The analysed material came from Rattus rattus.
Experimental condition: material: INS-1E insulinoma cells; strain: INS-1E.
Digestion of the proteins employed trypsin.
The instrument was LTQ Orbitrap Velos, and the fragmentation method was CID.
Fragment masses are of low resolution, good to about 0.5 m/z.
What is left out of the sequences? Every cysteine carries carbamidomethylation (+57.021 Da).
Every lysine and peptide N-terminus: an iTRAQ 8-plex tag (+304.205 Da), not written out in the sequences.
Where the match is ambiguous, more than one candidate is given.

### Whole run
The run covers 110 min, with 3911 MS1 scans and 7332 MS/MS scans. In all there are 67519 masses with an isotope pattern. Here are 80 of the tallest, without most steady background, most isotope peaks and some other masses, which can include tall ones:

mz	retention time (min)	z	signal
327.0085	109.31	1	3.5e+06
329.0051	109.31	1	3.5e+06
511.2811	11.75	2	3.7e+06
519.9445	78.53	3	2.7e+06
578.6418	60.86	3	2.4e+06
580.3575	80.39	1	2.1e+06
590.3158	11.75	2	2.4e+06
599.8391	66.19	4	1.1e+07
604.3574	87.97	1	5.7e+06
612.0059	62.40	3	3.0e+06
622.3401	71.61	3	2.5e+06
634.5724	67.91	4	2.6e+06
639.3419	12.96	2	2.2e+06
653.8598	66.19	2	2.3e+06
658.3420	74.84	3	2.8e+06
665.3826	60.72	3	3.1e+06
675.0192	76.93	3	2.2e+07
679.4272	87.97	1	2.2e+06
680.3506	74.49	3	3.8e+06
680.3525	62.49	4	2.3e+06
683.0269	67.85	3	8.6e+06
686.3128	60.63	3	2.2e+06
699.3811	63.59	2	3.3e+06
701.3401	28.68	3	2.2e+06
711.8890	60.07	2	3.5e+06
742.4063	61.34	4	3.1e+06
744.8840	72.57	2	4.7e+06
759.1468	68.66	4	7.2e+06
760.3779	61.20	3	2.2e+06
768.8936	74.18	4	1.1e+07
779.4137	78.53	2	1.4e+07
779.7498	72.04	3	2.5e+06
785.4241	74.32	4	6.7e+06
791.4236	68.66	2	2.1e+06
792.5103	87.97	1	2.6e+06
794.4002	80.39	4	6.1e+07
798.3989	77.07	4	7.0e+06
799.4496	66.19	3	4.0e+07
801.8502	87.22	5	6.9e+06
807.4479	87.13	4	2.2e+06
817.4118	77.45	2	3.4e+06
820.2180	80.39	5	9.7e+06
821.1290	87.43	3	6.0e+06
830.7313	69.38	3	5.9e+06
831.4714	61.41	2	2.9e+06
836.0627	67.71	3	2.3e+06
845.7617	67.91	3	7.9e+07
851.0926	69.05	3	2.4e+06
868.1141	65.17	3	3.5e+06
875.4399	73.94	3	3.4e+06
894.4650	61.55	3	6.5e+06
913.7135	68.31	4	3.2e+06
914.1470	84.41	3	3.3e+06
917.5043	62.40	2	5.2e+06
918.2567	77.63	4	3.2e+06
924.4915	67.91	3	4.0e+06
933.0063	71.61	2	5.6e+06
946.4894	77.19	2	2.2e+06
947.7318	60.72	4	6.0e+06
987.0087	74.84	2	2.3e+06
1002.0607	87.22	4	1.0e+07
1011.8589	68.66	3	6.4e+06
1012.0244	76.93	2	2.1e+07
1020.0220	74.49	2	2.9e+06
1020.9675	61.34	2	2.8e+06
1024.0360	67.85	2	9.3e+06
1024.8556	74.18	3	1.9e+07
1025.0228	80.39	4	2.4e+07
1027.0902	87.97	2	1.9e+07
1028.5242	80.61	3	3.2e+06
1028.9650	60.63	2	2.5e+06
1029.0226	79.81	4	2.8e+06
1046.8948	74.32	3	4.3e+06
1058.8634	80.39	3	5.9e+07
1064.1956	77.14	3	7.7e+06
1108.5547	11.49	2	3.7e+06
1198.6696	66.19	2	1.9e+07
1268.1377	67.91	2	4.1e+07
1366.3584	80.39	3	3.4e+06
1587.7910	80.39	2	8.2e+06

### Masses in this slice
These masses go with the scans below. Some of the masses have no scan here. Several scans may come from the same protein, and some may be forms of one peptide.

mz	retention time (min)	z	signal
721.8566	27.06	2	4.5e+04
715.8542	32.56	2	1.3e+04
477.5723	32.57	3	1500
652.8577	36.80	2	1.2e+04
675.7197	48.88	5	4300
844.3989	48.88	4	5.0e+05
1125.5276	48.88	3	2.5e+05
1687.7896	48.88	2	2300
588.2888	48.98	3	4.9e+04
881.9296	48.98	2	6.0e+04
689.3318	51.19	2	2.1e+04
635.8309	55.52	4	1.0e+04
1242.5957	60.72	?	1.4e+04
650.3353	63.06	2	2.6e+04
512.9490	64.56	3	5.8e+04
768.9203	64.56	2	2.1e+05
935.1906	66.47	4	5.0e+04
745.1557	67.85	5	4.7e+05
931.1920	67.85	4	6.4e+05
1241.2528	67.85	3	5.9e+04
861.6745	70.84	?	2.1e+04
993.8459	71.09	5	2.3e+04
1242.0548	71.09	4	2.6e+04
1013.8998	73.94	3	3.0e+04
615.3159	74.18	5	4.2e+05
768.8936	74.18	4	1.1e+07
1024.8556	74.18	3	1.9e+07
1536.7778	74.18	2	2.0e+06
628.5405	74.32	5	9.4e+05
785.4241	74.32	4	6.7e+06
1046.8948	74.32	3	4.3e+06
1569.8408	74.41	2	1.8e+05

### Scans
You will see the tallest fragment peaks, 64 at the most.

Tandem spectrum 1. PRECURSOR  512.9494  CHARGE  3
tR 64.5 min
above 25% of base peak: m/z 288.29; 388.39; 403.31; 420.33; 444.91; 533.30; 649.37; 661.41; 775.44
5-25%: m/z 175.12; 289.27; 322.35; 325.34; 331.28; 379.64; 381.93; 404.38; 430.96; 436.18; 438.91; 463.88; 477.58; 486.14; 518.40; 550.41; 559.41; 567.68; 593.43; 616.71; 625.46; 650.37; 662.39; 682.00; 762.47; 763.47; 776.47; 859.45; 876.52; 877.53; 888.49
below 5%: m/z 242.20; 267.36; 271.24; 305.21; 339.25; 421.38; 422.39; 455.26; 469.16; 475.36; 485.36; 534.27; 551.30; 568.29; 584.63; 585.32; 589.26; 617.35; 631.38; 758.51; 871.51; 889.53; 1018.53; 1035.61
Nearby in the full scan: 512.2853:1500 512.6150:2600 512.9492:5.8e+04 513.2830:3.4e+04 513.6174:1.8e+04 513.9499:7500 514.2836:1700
Marked peaks: 175.12 [y1 +R] | 288.29 [y2 +L] | 403.31 [y3 +D] | 649.37 [y5 +M[Oxidation]V] | 325.34 [y5++] | 762.47 [y6 +L] | 381.93 [y6++] | 876.52 [y7 +N] | 438.91 [y7++] | 420.33 [b1 +D] | 533.30 [b2 +L] | 661.41 [b3 +Q] | 331.28 [b3++] | 775.44 [b4 +N] | 388.39 [b4++] | 888.49 [b5 +L] | 444.91 [b5++] | 1035.61 [b6 +M[Oxidation]] | 518.40 [b6++] | 625.46 [b8++ +VD] | 682.00 [b9++ +L] | 271.24 [y2-NH3] | 485.36 [y4-NH3] | 631.38 [y5-H2O] | 859.45 [y7-NH3] | 550.41 [y9-H2O++] | 758.51 [b4-NH3] | 871.51 [b5-NH3] | 1018.53 [b6-NH3] | 404.38 [y3 M+1] | 421.38 [b1 M+1] | 534.27 [b2 M+1] | 650.37 [y5 M+1] | 662.39 [b3 M+1] | 763.47 [y6 M+1] | 776.47 [b4 M+1] | 877.53 [y7 M+1] | 889.53 [b5 M+1]
ID: DLQNLM[Oxidation]VDLR
Confidence: confident
Lower-ranked matches: none

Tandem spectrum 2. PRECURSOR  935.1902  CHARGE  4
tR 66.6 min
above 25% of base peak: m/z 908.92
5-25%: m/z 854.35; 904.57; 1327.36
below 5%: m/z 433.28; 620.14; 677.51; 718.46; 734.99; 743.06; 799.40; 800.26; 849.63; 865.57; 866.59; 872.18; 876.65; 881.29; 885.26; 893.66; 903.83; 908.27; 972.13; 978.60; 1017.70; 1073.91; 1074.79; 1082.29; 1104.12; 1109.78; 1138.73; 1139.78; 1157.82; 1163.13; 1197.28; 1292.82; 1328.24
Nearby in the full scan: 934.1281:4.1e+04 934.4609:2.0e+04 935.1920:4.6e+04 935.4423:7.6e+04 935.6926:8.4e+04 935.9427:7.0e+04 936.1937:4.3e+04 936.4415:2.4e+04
Marked peaks: none made
ID: no confident match

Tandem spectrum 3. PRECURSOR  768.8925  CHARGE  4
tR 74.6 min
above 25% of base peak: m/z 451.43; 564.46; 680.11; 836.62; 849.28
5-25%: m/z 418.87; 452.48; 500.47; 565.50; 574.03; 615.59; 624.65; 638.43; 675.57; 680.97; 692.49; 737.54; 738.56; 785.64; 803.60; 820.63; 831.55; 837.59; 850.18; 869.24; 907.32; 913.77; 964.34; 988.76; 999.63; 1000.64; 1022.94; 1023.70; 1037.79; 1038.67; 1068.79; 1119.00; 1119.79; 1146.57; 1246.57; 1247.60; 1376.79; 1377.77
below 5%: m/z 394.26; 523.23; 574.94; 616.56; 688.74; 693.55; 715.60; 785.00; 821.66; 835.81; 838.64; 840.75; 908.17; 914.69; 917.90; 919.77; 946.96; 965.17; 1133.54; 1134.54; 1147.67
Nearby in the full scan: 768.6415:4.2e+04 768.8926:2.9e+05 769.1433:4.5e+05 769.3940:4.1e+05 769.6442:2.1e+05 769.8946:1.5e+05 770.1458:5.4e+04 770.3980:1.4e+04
Marked peaks: 451.43 [y1 +K] | 564.46 [y2 +L] | 692.49 [y3 +Q] | 820.63 [y4 +Q] | 919.77 [y5 +V] | 849.28 [y11++] | 913.77 [y12++ +E] | 964.34 [y13++ +T] | 1037.79 [y14++ +M[Oxidation]] | 1119.00 [y15++ +Y] | 638.43 [b3 +GFE] | 737.54 [b4 +V] | 836.62 [b5 +V] | 999.63 [b6 +Y] | 500.47 [b6++] | 1146.57 [b7 +M[Oxidation]] | 574.03 [b7++] | 1247.60 [b8 +T] | 624.65 [b8++] | 1376.79 [b9 +E] | 675.57 [y3-NH3] | 803.60 [y4-NH3] | 785.00 [b11-H2O++] | 907.32 [b13-H2O++] | 452.48 [y1 M+1] | 565.50 [y2 M+1] | 693.55 [y3 M+1] | 738.56 [b4 M+1] | 821.66 [y4 M+1] | 837.59 [b5 M+1] | 1000.64 [b6 M+1] | 1147.67 [b7 M+1] | 1377.77 [b9 M+1]
ID: GFEVVYM[Oxidation]TEPIDEYCVQQLK
Confidence: confident
Lower-ranked matches: none

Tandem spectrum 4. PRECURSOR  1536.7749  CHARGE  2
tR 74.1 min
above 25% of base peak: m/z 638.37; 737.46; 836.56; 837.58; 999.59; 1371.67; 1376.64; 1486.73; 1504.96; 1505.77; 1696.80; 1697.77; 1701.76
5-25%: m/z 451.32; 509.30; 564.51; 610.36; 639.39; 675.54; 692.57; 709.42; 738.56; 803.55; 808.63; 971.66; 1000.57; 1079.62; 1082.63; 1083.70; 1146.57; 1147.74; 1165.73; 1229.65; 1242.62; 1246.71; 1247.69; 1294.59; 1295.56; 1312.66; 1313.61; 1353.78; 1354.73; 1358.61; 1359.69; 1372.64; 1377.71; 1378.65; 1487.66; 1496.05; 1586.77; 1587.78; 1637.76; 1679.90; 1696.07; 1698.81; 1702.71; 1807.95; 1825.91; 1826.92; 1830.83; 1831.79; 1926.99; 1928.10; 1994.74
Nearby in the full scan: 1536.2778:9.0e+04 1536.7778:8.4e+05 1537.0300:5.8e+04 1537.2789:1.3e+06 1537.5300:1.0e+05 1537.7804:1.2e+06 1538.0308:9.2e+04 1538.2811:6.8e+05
Same neutral mass as scan 3, in a different charge state and at about the same time. Recurring here: that scan's b5, b6, b7, b8, b9, y1, y2 and y3.
Marked peaks: 451.32 [y1 +K] | 564.51 [y2 +L] | 692.57 [y3 +Q] | 1079.62 [y6 +CVQ] | 1242.62 [y7 +Y] | 1371.67 [y8 +E] | 1486.73 [y9 +D] | 1696.80 [y11 +PI] | 1825.91 [y12 +E] | 1926.99 [y13 +T] | 509.30 [b2 +GF] | 638.37 [b3 +E] | 737.46 [b4 +V] | 836.56 [b5 +V] | 999.59 [b6 +Y] | 1146.57 [b7 +M[Oxidation]] | 1247.69 [b8 +T] | 1376.64 [b9 +E] | 1586.77 [b11 +PI] | 1701.76 [b12 +D] | 1830.83 [b13 +E] | 675.54 [y3-NH3] | 803.55 [y4-NH3] | 1353.78 [y8-H2O] | 1354.73 [y8-NH3] | 1679.90 [y11-NH3] | 1807.95 [y12-H2O] | 1229.65 [b8-H2O] | 1358.61 [b9-H2O] | 610.36 [a3] | 709.42 [a4] | 808.63 [a5] | 971.66 [a6] | 639.39 [b3 M+1] | 738.56 [b4 M+1] | 837.58 [b5 M+1] | 1000.57 [b6 M+1] | 1147.74 [b7 M+1] | 1359.69 [b9-H2O M+1] | 1372.64 [y8 M+1] | 1377.71 [b9 M+1] | 1487.66 [y9 M+1] | 1697.77 [y11 M+1] | 1702.71 [b12 M+1] | 1826.92 [y12 M+1] | 1831.79 [b13 M+1] | 1928.10 [y13 M+1]
ID: GFEVVYM[Oxidation]TEPIDEYCVQQLK
Confidence: confident
Lower-ranked matches: none

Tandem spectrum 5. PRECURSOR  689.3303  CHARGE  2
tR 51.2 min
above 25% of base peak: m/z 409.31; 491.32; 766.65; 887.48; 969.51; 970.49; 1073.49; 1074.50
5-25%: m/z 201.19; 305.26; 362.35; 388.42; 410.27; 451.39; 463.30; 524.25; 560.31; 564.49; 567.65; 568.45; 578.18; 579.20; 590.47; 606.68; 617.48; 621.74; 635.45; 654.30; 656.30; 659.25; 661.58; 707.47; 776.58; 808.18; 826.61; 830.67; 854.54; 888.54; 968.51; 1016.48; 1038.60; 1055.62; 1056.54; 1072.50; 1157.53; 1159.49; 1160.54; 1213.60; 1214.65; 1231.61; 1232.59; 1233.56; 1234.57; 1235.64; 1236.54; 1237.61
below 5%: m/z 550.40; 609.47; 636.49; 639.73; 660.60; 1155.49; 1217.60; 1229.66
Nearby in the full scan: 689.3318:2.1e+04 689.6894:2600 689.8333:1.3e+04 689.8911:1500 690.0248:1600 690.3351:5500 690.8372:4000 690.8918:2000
Marked peaks: 409.31 [y3 +SFR] | 524.25 [y4 +D] | 887.48 [y7 +SEF] | 1016.48 [y8 +E] | 362.35 [b1 +G] | 491.32 [b2 +E] | 707.47 [b4 +SE] | 854.54 [b5 +F] | 969.51 [b6 +D] | 1056.54 [b7 +S] | 305.26 [y2-NH3] | 654.30 [y5-NH3] | 560.31 [b3-H2O] | 1038.60 [b7-H2O] | 463.30 [a2] | 550.40 [a3] | 410.27 [y3 M+1] | 888.54 [y7 M+1] | 970.49 [b6 M+1]
ID: GESEFDSFR
Confidence: confident
Lower-ranked matches: none

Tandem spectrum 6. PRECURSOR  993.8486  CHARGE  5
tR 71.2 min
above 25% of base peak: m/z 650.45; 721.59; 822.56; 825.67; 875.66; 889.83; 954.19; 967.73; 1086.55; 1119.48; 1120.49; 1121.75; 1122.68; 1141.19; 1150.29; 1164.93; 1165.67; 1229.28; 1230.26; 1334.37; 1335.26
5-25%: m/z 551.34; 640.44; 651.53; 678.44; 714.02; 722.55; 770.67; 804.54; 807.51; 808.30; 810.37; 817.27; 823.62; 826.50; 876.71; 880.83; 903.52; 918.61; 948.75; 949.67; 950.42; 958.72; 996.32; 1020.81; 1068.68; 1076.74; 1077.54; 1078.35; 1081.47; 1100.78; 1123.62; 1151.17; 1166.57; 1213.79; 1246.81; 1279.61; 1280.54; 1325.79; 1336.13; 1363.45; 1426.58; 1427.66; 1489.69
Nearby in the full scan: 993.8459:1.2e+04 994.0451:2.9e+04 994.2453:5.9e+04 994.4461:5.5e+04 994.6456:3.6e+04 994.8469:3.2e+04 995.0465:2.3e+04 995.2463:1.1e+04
Marked peaks: 678.44 [y5] | 807.51 [y6 +E] | 1119.48 [y9 +PSQ] | 1279.61 [y10 +C] | 640.44 [y10++] | 1121.75 [y18++] | 1164.93 [y19++ +S] | 1229.28 [y20++ +Q] | 1334.37 [y22++ +PI] | 551.34 [b2 +M[Oxidation]V] | 650.45 [b3 +V] | 721.59 [b4 +A] | 822.56 [b5 +T] | 1086.55 [b7 +YT] | 1246.81 [b8 +C] | 1489.69 [b10 +DQ] | 804.54 [b5-H2O] | 1068.68 [b7-H2O] | 651.53 [b3 M+1] | 722.55 [b4 M+1] | 1120.49 [y9 M+1]
ID: M[Oxidation]VVATYTCDQCGAETYQPIQSPTFMPLIM[Dioxidation]CPSQECQTNR
Confidence: unlikely
Lower-ranked matches: M[Oxidation]VVATYTCDQCGAETYQPIQSPTFM[Dioxidation]PLIMCPSQECQTNR (unlikely)

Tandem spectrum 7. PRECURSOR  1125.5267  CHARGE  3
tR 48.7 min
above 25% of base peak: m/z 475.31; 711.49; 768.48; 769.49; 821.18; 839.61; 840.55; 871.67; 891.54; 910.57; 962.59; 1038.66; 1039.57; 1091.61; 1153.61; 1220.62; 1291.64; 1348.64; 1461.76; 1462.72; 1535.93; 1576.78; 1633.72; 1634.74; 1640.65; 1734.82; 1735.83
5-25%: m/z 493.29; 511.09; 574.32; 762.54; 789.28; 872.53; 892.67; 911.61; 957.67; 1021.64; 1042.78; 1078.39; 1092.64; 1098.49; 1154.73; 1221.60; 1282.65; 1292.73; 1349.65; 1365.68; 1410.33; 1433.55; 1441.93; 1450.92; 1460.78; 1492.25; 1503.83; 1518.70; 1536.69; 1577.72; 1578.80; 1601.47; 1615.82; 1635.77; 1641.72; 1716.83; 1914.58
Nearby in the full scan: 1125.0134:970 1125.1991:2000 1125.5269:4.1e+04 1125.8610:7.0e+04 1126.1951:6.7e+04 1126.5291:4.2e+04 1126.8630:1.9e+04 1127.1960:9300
Marked peaks: 475.31 [y4] | 574.32 [y5 +V] | 711.49 [y6 +H] | 768.48 [y7 +G] | 839.61 [y8 +A] | 910.57 [y9 +A] | 1038.66 [y10 +Q] | 1153.61 [y11 +D] | 1282.65 [y12 +E] | 1640.65 [y15 +PNM[Oxidation]] | 821.18 [y15++] | 871.67 [y16++ +T] | 957.67 [y18++ +GD] | 1042.78 [y20++ +GI] | 1078.39 [y21++ +A] | 493.29 [b2 +ST] | 762.54 [b5 +PTA] | 891.54 [b6 +E] | 962.59 [b7 +A] | 1091.61 [b8 +E] | 1220.62 [b9 +E] | 1291.64 [b10 +A] | 1348.64 [b11 +G] | 1461.76 [b12 +I] | 1518.70 [b13 +G] | 1633.72 [b14 +D] | 1734.82 [b15 +T] | 1450.92 [b26++] | 1021.64 [y10-NH3] | 1615.82 [b14-H2O] | 1716.83 [b15-H2O] | 1441.93 [y28++ or b26-H2O++] | 1492.25 [y29++ or b27-H2O++] | 769.49 [y7 M+1] | 840.55 [y8 M+1] | 892.67 [b6 M+1] | 911.61 [y9 M+1] | 1039.57 [y10 M+1] | 1092.64 [b8 M+1] | 1154.73 [y11 M+1] | 1221.60 [b9 M+1] | 1292.73 [b10 M+1] | 1349.65 [b11 M+1] | 1462.72 [b12 M+1] | 1634.74 [b14 M+1] | 1641.72 [y15 M+1] | 1735.83 [b15 M+1]
ID: STPTAEAEEAGIGDTPNM[Oxidation]EDQAAGHVTQAR
Confidence: confident
Lower-ranked matches: none

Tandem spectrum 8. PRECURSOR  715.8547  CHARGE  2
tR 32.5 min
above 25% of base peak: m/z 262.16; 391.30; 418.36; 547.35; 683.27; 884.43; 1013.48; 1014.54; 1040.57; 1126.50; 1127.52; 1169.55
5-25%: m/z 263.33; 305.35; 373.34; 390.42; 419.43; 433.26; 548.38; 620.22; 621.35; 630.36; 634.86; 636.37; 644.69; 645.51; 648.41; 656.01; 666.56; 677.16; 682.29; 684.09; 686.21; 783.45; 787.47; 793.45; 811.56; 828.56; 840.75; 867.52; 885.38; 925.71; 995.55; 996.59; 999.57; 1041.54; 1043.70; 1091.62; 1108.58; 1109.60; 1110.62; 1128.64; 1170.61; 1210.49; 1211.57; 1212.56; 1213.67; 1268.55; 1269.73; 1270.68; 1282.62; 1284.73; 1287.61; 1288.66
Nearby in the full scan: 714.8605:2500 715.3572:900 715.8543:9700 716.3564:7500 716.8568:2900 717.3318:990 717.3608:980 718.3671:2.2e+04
Marked peaks: 262.16 [y2 +SR] | 391.30 [y3 +E] | 620.22 [y5 +ND] | 783.45 [y6 +Y] | 884.43 [y7 +T] | 1013.48 [y8 +E] | 418.36 [b1 +L] | 547.35 [b2 +E] | 648.41 [b3 +T] | 811.56 [b4 +Y] | 925.71 [b5 +N] | 1040.57 [b6 +D] | 1169.55 [b7 +E] | 373.34 [y3-H2O] | 867.52 [y7-NH3] | 995.55 [y8-H2O] | 630.36 [b3-H2O] | 793.45 [b4-H2O] | 390.42 [a1] | 419.43 [b1 M+1] | 548.38 [b2 M+1] | 621.35 [y5 M+1] | 885.38 [y7 M+1] | 1014.54 [y8 M+1] | 1041.54 [b6 M+1] | 1170.61 [b7 M+1]
ID: LETYNDESR
Confidence: confident
Lower-ranked matches: none

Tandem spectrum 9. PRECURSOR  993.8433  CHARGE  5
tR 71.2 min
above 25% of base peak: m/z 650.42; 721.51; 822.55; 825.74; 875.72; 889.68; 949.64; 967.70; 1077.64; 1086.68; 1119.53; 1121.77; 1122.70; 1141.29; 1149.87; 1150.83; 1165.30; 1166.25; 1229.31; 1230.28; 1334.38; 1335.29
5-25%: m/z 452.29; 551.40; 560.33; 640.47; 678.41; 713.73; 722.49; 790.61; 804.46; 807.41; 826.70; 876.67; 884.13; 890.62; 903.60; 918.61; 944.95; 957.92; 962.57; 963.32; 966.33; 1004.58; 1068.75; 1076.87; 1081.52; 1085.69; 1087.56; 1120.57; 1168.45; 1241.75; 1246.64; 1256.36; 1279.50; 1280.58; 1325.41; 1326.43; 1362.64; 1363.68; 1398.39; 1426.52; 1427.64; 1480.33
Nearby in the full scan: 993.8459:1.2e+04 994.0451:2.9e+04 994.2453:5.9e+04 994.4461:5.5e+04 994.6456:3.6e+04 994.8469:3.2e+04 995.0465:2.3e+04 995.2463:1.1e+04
Marked peaks: 678.41 [y5] | 807.41 [y6 +E] | 1119.53 [y9 +PSQ] | 560.33 [y9++] | 1279.50 [y10 +C] | 640.47 [y10++] | 1121.77 [y18++] | 1165.30 [y19++ +S] | 1229.31 [y20++ +Q] | 1334.38 [y22++ +PI] | 1398.39 [y23++ +Q] | 452.29 [b1 +M[Oxidation]] | 551.40 [b2 +V] | 650.42 [b3 +V] | 721.51 [b4 +A] | 822.55 [b5 +T] | 1086.68 [b7 +YT] | 1246.64 [b8 +C] | 1362.64 [b21++] | 804.46 [b5-H2O] | 1004.58 [y8-H2O or b15++] | 722.49 [b4 M+1] | 1087.56 [b7 M+1] | 1120.57 [y9 M+1] | 1280.58 [y10 M+1]
ID: M[Oxidation]VVATYTCDQCGAETYQPIQSPTFM[Dioxidation]PLIMCPSQECQTNR
Confidence: unlikely
Lower-ranked matches: M[Oxidation]VVATYTCDQCGAETYQPIQSPTFMPLIM[Dioxidation]CPSQECQTNR (unlikely)

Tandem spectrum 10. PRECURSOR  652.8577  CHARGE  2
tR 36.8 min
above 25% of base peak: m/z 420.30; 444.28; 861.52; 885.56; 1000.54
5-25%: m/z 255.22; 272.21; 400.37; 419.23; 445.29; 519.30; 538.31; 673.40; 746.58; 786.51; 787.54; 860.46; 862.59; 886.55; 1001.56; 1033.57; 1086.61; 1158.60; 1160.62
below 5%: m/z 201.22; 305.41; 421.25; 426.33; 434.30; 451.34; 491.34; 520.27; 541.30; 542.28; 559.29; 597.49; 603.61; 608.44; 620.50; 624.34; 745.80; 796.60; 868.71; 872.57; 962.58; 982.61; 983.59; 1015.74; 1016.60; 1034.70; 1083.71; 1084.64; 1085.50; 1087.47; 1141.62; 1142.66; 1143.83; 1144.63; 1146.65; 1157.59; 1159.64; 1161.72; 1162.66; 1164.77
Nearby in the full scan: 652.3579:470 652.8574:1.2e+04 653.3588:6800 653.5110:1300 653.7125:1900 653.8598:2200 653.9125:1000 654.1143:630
Marked peaks: 272.21 [y2 +PR] | 444.28 [y4 +TA] | 559.29 [y5 +D] | 673.40 [y6 +N] | 786.51 [y7 +L] | 885.56 [y8 +V] | 420.30 [b1 +D] | 519.30 [b2 +V] | 746.58 [b4 +LN] | 861.52 [b5 +D] | 962.58 [b6 +T] | 1033.57 [b7 +A] | 255.22 [y2-NH3] | 426.33 [y4-H2O] | 541.30 [y5-H2O] | 491.34 [a2] | 421.25 [b1 M+1] | 445.29 [y4 M+1] | 520.27 [b2 M+1] | 787.54 [y7 M+1] | 862.59 [b5 M+1] | 886.55 [y8 M+1] | 1034.70 [b7 M+1]
ID: DVLNDTAPR
Confidence: confident
Lower-ranked matches: none

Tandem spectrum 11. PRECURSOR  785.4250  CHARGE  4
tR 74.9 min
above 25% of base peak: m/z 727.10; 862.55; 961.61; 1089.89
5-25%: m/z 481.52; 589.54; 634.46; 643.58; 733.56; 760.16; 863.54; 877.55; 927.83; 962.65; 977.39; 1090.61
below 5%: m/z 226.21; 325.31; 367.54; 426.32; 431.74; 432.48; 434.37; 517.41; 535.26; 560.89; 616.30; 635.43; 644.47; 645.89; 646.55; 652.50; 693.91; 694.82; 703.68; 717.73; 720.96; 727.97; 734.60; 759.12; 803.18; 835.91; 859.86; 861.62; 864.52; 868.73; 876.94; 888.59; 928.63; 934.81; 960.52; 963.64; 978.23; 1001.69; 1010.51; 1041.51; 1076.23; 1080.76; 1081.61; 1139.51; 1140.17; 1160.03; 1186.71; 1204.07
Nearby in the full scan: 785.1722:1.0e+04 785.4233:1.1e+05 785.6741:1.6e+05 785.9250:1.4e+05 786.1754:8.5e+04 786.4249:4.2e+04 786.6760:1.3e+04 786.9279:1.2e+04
Marked peaks: 560.89 [y7++] | 876.94 [y12++] | 927.83 [y13++ +T] | 977.39 [y14++ +V] | 1089.89 [y16++ +PQ] | 727.10 [y16+++] | 760.16 [y17+++ +V] | 634.46 [b3 +ETV] | 733.56 [b4 +V] | 862.55 [b5 +E] | 961.61 [b6 +V] | 616.30 [b3-H2O] | 589.54 [y8++ or y2-H2O] | 635.43 [b3 M+1] | 734.60 [b4 M+1] | 863.54 [b5 M+1] | 962.65 [b6 M+1]
ID: ETVVEVPQVTW[Dioxidation]EDIGGLEDVKR
Confidence: probable
Lower-ranked matches: none

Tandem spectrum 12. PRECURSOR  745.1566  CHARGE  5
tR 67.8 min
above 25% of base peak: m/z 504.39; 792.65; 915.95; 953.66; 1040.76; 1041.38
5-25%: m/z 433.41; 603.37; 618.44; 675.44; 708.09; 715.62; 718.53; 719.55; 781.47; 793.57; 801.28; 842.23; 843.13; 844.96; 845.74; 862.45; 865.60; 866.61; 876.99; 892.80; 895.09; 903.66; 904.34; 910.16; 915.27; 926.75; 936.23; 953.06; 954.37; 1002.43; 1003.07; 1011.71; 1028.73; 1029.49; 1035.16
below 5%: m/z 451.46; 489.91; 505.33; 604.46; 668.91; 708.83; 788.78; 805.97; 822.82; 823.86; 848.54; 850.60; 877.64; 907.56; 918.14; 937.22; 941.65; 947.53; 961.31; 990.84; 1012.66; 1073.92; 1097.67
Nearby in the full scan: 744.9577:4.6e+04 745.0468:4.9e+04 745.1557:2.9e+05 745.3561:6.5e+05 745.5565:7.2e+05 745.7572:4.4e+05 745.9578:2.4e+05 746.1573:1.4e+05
Marked peaks: 792.65 [y11++] | 842.23 [y12++ +V] | 936.23 [y14++ +ST] | 862.45 [y20+++] | 1002.43 [y23+++ +FLC] | 1040.76 [y24+++ +D] | 433.41 [b1 +Q] | 504.39 [b2 +A] | 603.37 [b3 +V] | 718.53 [b4 +D] | 865.60 [b5 +F] | 844.96 [b12++] | 926.75 [b13++ +Y] | 848.54 [b5-NH3] | 1011.71 [b15-H2O++] | 505.33 [b2 M+1] | 604.46 [b3 M+1] | 719.55 [b4 M+1] | 866.61 [b5 M+1]
ID: QAVDFLCNEGHIYSTVDDDHFKSTDAE
Confidence: confident
Lower-ranked matches: none

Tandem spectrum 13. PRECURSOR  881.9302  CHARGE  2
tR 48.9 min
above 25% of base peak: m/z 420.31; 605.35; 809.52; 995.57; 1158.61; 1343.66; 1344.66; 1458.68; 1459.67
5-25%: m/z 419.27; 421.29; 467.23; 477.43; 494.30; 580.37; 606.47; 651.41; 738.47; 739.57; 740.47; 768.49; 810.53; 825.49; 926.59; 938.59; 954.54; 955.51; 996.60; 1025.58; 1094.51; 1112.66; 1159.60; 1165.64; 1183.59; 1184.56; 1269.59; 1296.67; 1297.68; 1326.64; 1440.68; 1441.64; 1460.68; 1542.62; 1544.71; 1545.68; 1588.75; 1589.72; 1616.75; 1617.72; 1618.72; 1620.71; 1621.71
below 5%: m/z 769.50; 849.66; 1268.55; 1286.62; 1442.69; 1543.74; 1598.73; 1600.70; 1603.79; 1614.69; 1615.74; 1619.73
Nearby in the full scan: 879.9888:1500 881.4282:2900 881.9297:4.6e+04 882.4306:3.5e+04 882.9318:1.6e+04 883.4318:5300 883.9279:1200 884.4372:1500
Marked peaks: 467.23 [y3 +YER] | 580.37 [y4 +L] | 651.41 [y5 +A] | 738.47 [y6 +S] | 809.52 [y7 +A] | 938.59 [y8 +E] | 995.57 [y9 +G] | 1158.61 [y10 +Y] | 1286.62 [y11 +Q] | 1343.66 [y12 +G] | 420.31 [b1 +N[Deamidated]] | 477.43 [b2 +G] | 605.35 [b3 +Q] | 768.49 [b4 +Y] | 825.49 [b5 +G] | 954.54 [b6 +E] | 1025.58 [b7 +A] | 1112.66 [b8 +S] | 1183.59 [b9 +A] | 1296.67 [b10 +L] | 1588.75 [b12 +YE] | 1269.59 [y11-NH3] | 1326.64 [y12-NH3] | 1094.51 [b8-H2O] | 1165.64 [b9-H2O] | 1441.64 [b11-H2O] | 740.47 [a4] | 926.59 [a6] | 421.29 [b1 M+1] | 606.47 [b3 M+1] | 739.57 [y6 M+1] | 769.50 [b4 M+1] | 810.53 [y7 M+1] | 955.51 [b6 M+1] | 996.60 [y9 M+1] | 1159.60 [y10 M+1] | 1184.56 [b9 M+1] | 1297.68 [b10 M+1] | 1344.66 [y12 M+1]
ID: N[Deamidated]GQYGEASALYER
Confidence: confident
Lower-ranked matches: none

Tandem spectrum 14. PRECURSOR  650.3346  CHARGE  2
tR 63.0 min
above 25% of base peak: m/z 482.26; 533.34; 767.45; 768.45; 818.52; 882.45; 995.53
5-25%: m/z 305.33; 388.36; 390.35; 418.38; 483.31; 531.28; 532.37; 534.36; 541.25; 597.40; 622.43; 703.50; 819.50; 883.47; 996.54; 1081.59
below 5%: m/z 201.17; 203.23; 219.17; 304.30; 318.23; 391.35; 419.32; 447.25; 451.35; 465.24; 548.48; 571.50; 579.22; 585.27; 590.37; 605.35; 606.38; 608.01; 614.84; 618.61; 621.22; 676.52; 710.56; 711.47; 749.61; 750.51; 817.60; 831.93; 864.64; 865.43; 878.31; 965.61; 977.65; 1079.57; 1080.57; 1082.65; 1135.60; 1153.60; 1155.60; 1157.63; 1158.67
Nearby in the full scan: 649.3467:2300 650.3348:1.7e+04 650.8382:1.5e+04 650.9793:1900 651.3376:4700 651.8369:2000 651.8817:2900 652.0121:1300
Marked peaks: 482.26 [y3 +FCR] | 597.40 [y4 +D] | 767.45 [y6 +GL] | 882.45 [y7 +D] | 418.38 [b1 +I] | 533.34 [b2 +D] | 590.37 [b3 +G] | 703.50 [b4 +L] | 818.52 [b5 +D] | 965.61 [b6 +F] | 318.23 [y2-NH3] | 465.24 [y3-NH3] | 579.22 [y4-H2O] | 865.43 [y7-NH3] | 390.35 [a1] | 419.32 [b1 M+1] | 483.31 [y3 M+1] | 534.36 [b2 M+1] | 768.45 [y6 M+1] | 819.50 [b5 M+1] | 883.47 [y7 M+1]
ID: IDGLDFCR
Confidence: confident
Lower-ranked matches: none

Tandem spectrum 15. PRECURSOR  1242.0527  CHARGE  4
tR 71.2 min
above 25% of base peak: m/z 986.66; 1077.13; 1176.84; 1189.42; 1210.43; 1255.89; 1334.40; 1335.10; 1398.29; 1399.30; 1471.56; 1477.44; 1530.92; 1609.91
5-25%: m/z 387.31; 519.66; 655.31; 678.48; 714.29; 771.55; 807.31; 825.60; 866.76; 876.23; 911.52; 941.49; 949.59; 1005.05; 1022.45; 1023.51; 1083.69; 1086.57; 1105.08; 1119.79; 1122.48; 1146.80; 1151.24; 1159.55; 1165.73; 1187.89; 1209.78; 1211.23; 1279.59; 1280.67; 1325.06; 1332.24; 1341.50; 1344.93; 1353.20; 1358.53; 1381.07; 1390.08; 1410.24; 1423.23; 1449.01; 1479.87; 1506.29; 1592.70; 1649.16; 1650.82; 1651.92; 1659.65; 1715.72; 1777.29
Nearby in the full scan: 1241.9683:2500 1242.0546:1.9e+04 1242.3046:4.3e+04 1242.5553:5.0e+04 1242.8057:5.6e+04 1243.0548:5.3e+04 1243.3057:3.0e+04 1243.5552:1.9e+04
Marked peaks: none made
ID: no confident match

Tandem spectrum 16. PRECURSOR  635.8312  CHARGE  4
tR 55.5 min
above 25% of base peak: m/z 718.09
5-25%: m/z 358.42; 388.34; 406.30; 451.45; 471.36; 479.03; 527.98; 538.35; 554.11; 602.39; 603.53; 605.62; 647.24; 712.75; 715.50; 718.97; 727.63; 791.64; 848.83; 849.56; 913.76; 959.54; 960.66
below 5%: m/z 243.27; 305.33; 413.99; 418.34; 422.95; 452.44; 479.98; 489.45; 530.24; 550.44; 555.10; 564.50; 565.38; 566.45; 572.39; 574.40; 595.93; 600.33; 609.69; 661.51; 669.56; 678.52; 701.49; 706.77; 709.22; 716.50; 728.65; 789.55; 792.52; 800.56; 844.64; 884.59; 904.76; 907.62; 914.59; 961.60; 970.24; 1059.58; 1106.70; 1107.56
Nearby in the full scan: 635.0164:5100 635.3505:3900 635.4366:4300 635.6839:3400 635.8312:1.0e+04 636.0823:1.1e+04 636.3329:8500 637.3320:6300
Marked peaks: 718.09 [y9++] | 479.03 [y9+++] | 791.64 [y10++ +F] | 527.98 [y10+++] | 848.83 [y11++ +D] | 913.76 [y12++ +E] | 712.75 [y15+++ +PVL] | 406.30 [b1 +T] | 715.50 [b4 +PVL] | 844.64 [b5 +E] | 959.54 [b6 +D] | 1106.70 [b7 +F] | 554.11 [b7++] | 574.40 [a3] | 602.39 [b3 or b8++] | 716.50 [b4 M+1] | 960.66 [b6 M+1] | 1107.56 [b7 M+1]
ID: TPVLEDFPQNDDEKER
Confidence: confident
Lower-ranked matches: none

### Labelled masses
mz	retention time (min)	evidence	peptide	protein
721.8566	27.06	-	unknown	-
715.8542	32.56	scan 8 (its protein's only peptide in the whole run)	LETYNDESR	Rpa1 (rests on one peptide)
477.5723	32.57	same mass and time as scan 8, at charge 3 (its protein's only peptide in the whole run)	LETYNDESR	Rpa1 (rests on one peptide)
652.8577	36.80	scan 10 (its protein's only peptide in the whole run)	DVLNDTAPR	Qars1 (rests on one peptide)
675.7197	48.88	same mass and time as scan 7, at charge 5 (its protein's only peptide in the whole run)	STPTAEAEEAGIGDTPNM[Oxidation]EDQAAGHVTQAR	Mapt (rests on one peptide)
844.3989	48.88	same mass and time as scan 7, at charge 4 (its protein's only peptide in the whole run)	STPTAEAEEAGIGDTPNM[Oxidation]EDQAAGHVTQAR	Mapt (rests on one peptide)
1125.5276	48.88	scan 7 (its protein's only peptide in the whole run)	STPTAEAEEAGIGDTPNM[Oxidation]EDQAAGHVTQAR	Mapt (rests on one peptide)
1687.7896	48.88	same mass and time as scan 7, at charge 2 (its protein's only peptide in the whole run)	STPTAEAEEAGIGDTPNM[Oxidation]EDQAAGHVTQAR	Mapt (rests on one peptide)
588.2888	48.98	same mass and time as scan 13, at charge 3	N[Deamidated]GQYGEASALYER	Tomm34
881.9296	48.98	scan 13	N[Deamidated]GQYGEASALYER	Tomm34
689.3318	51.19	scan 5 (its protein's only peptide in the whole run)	GESEFDSFR	Ythdc2 (rests on one peptide)
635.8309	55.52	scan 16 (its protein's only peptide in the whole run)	TPVLEDFPQNDDEKER	Ncaph (rests on one peptide)
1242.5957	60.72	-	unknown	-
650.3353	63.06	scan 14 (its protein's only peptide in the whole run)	IDGLDFCR	Kat6a (rests on one peptide)
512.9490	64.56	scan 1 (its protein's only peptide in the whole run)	DLQNLM[Oxidation]VDLR	Ccdc51 (rests on one peptide)
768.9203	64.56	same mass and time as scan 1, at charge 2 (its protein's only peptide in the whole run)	DLQNLM[Oxidation]VDLR	Ccdc51 (rests on one peptide)
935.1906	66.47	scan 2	unknown	-
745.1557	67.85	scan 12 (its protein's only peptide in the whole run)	QAVDFLCNEGHIYSTVDDDHFKSTDAE	Rpa2 (rests on one peptide)
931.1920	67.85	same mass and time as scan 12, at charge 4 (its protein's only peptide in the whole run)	QAVDFLCNEGHIYSTVDDDHFKSTDAE	Rpa2 (rests on one peptide)
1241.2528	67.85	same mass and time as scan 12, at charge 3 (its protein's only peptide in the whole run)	QAVDFLCNEGHIYSTVDDDHFKSTDAE	Rpa2 (rests on one peptide)
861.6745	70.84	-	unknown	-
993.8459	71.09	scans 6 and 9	M[Oxidation]VVATYTCDQCGAETYQPIQSPTFMPLIM[Dioxidation]CPSQECQTNR (only a guess)	Mcm7, if the peptide is right
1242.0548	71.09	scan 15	unknown	-
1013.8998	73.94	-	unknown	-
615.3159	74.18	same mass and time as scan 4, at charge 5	GFEVVYM[Oxidation]TEPIDEYCVQQLK	Hsp90ab1
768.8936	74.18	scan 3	GFEVVYM[Oxidation]TEPIDEYCVQQLK	Hsp90ab1
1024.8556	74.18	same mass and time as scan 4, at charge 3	GFEVVYM[Oxidation]TEPIDEYCVQQLK	Hsp90ab1
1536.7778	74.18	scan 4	GFEVVYM[Oxidation]TEPIDEYCVQQLK	Hsp90ab1
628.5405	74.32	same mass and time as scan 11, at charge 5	ETVVEVPQVTW[Dioxidation]EDIGGLEDVKR	Vcp
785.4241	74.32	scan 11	ETVVEVPQVTW[Dioxidation]EDIGGLEDVKR	Vcp
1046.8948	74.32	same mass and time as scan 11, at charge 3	ETVVEVPQVTW[Dioxidation]EDIGGLEDVKR	Vcp
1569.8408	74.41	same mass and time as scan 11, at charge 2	ETVVEVPQVTW[Dioxidation]EDIGGLEDVKR	Vcp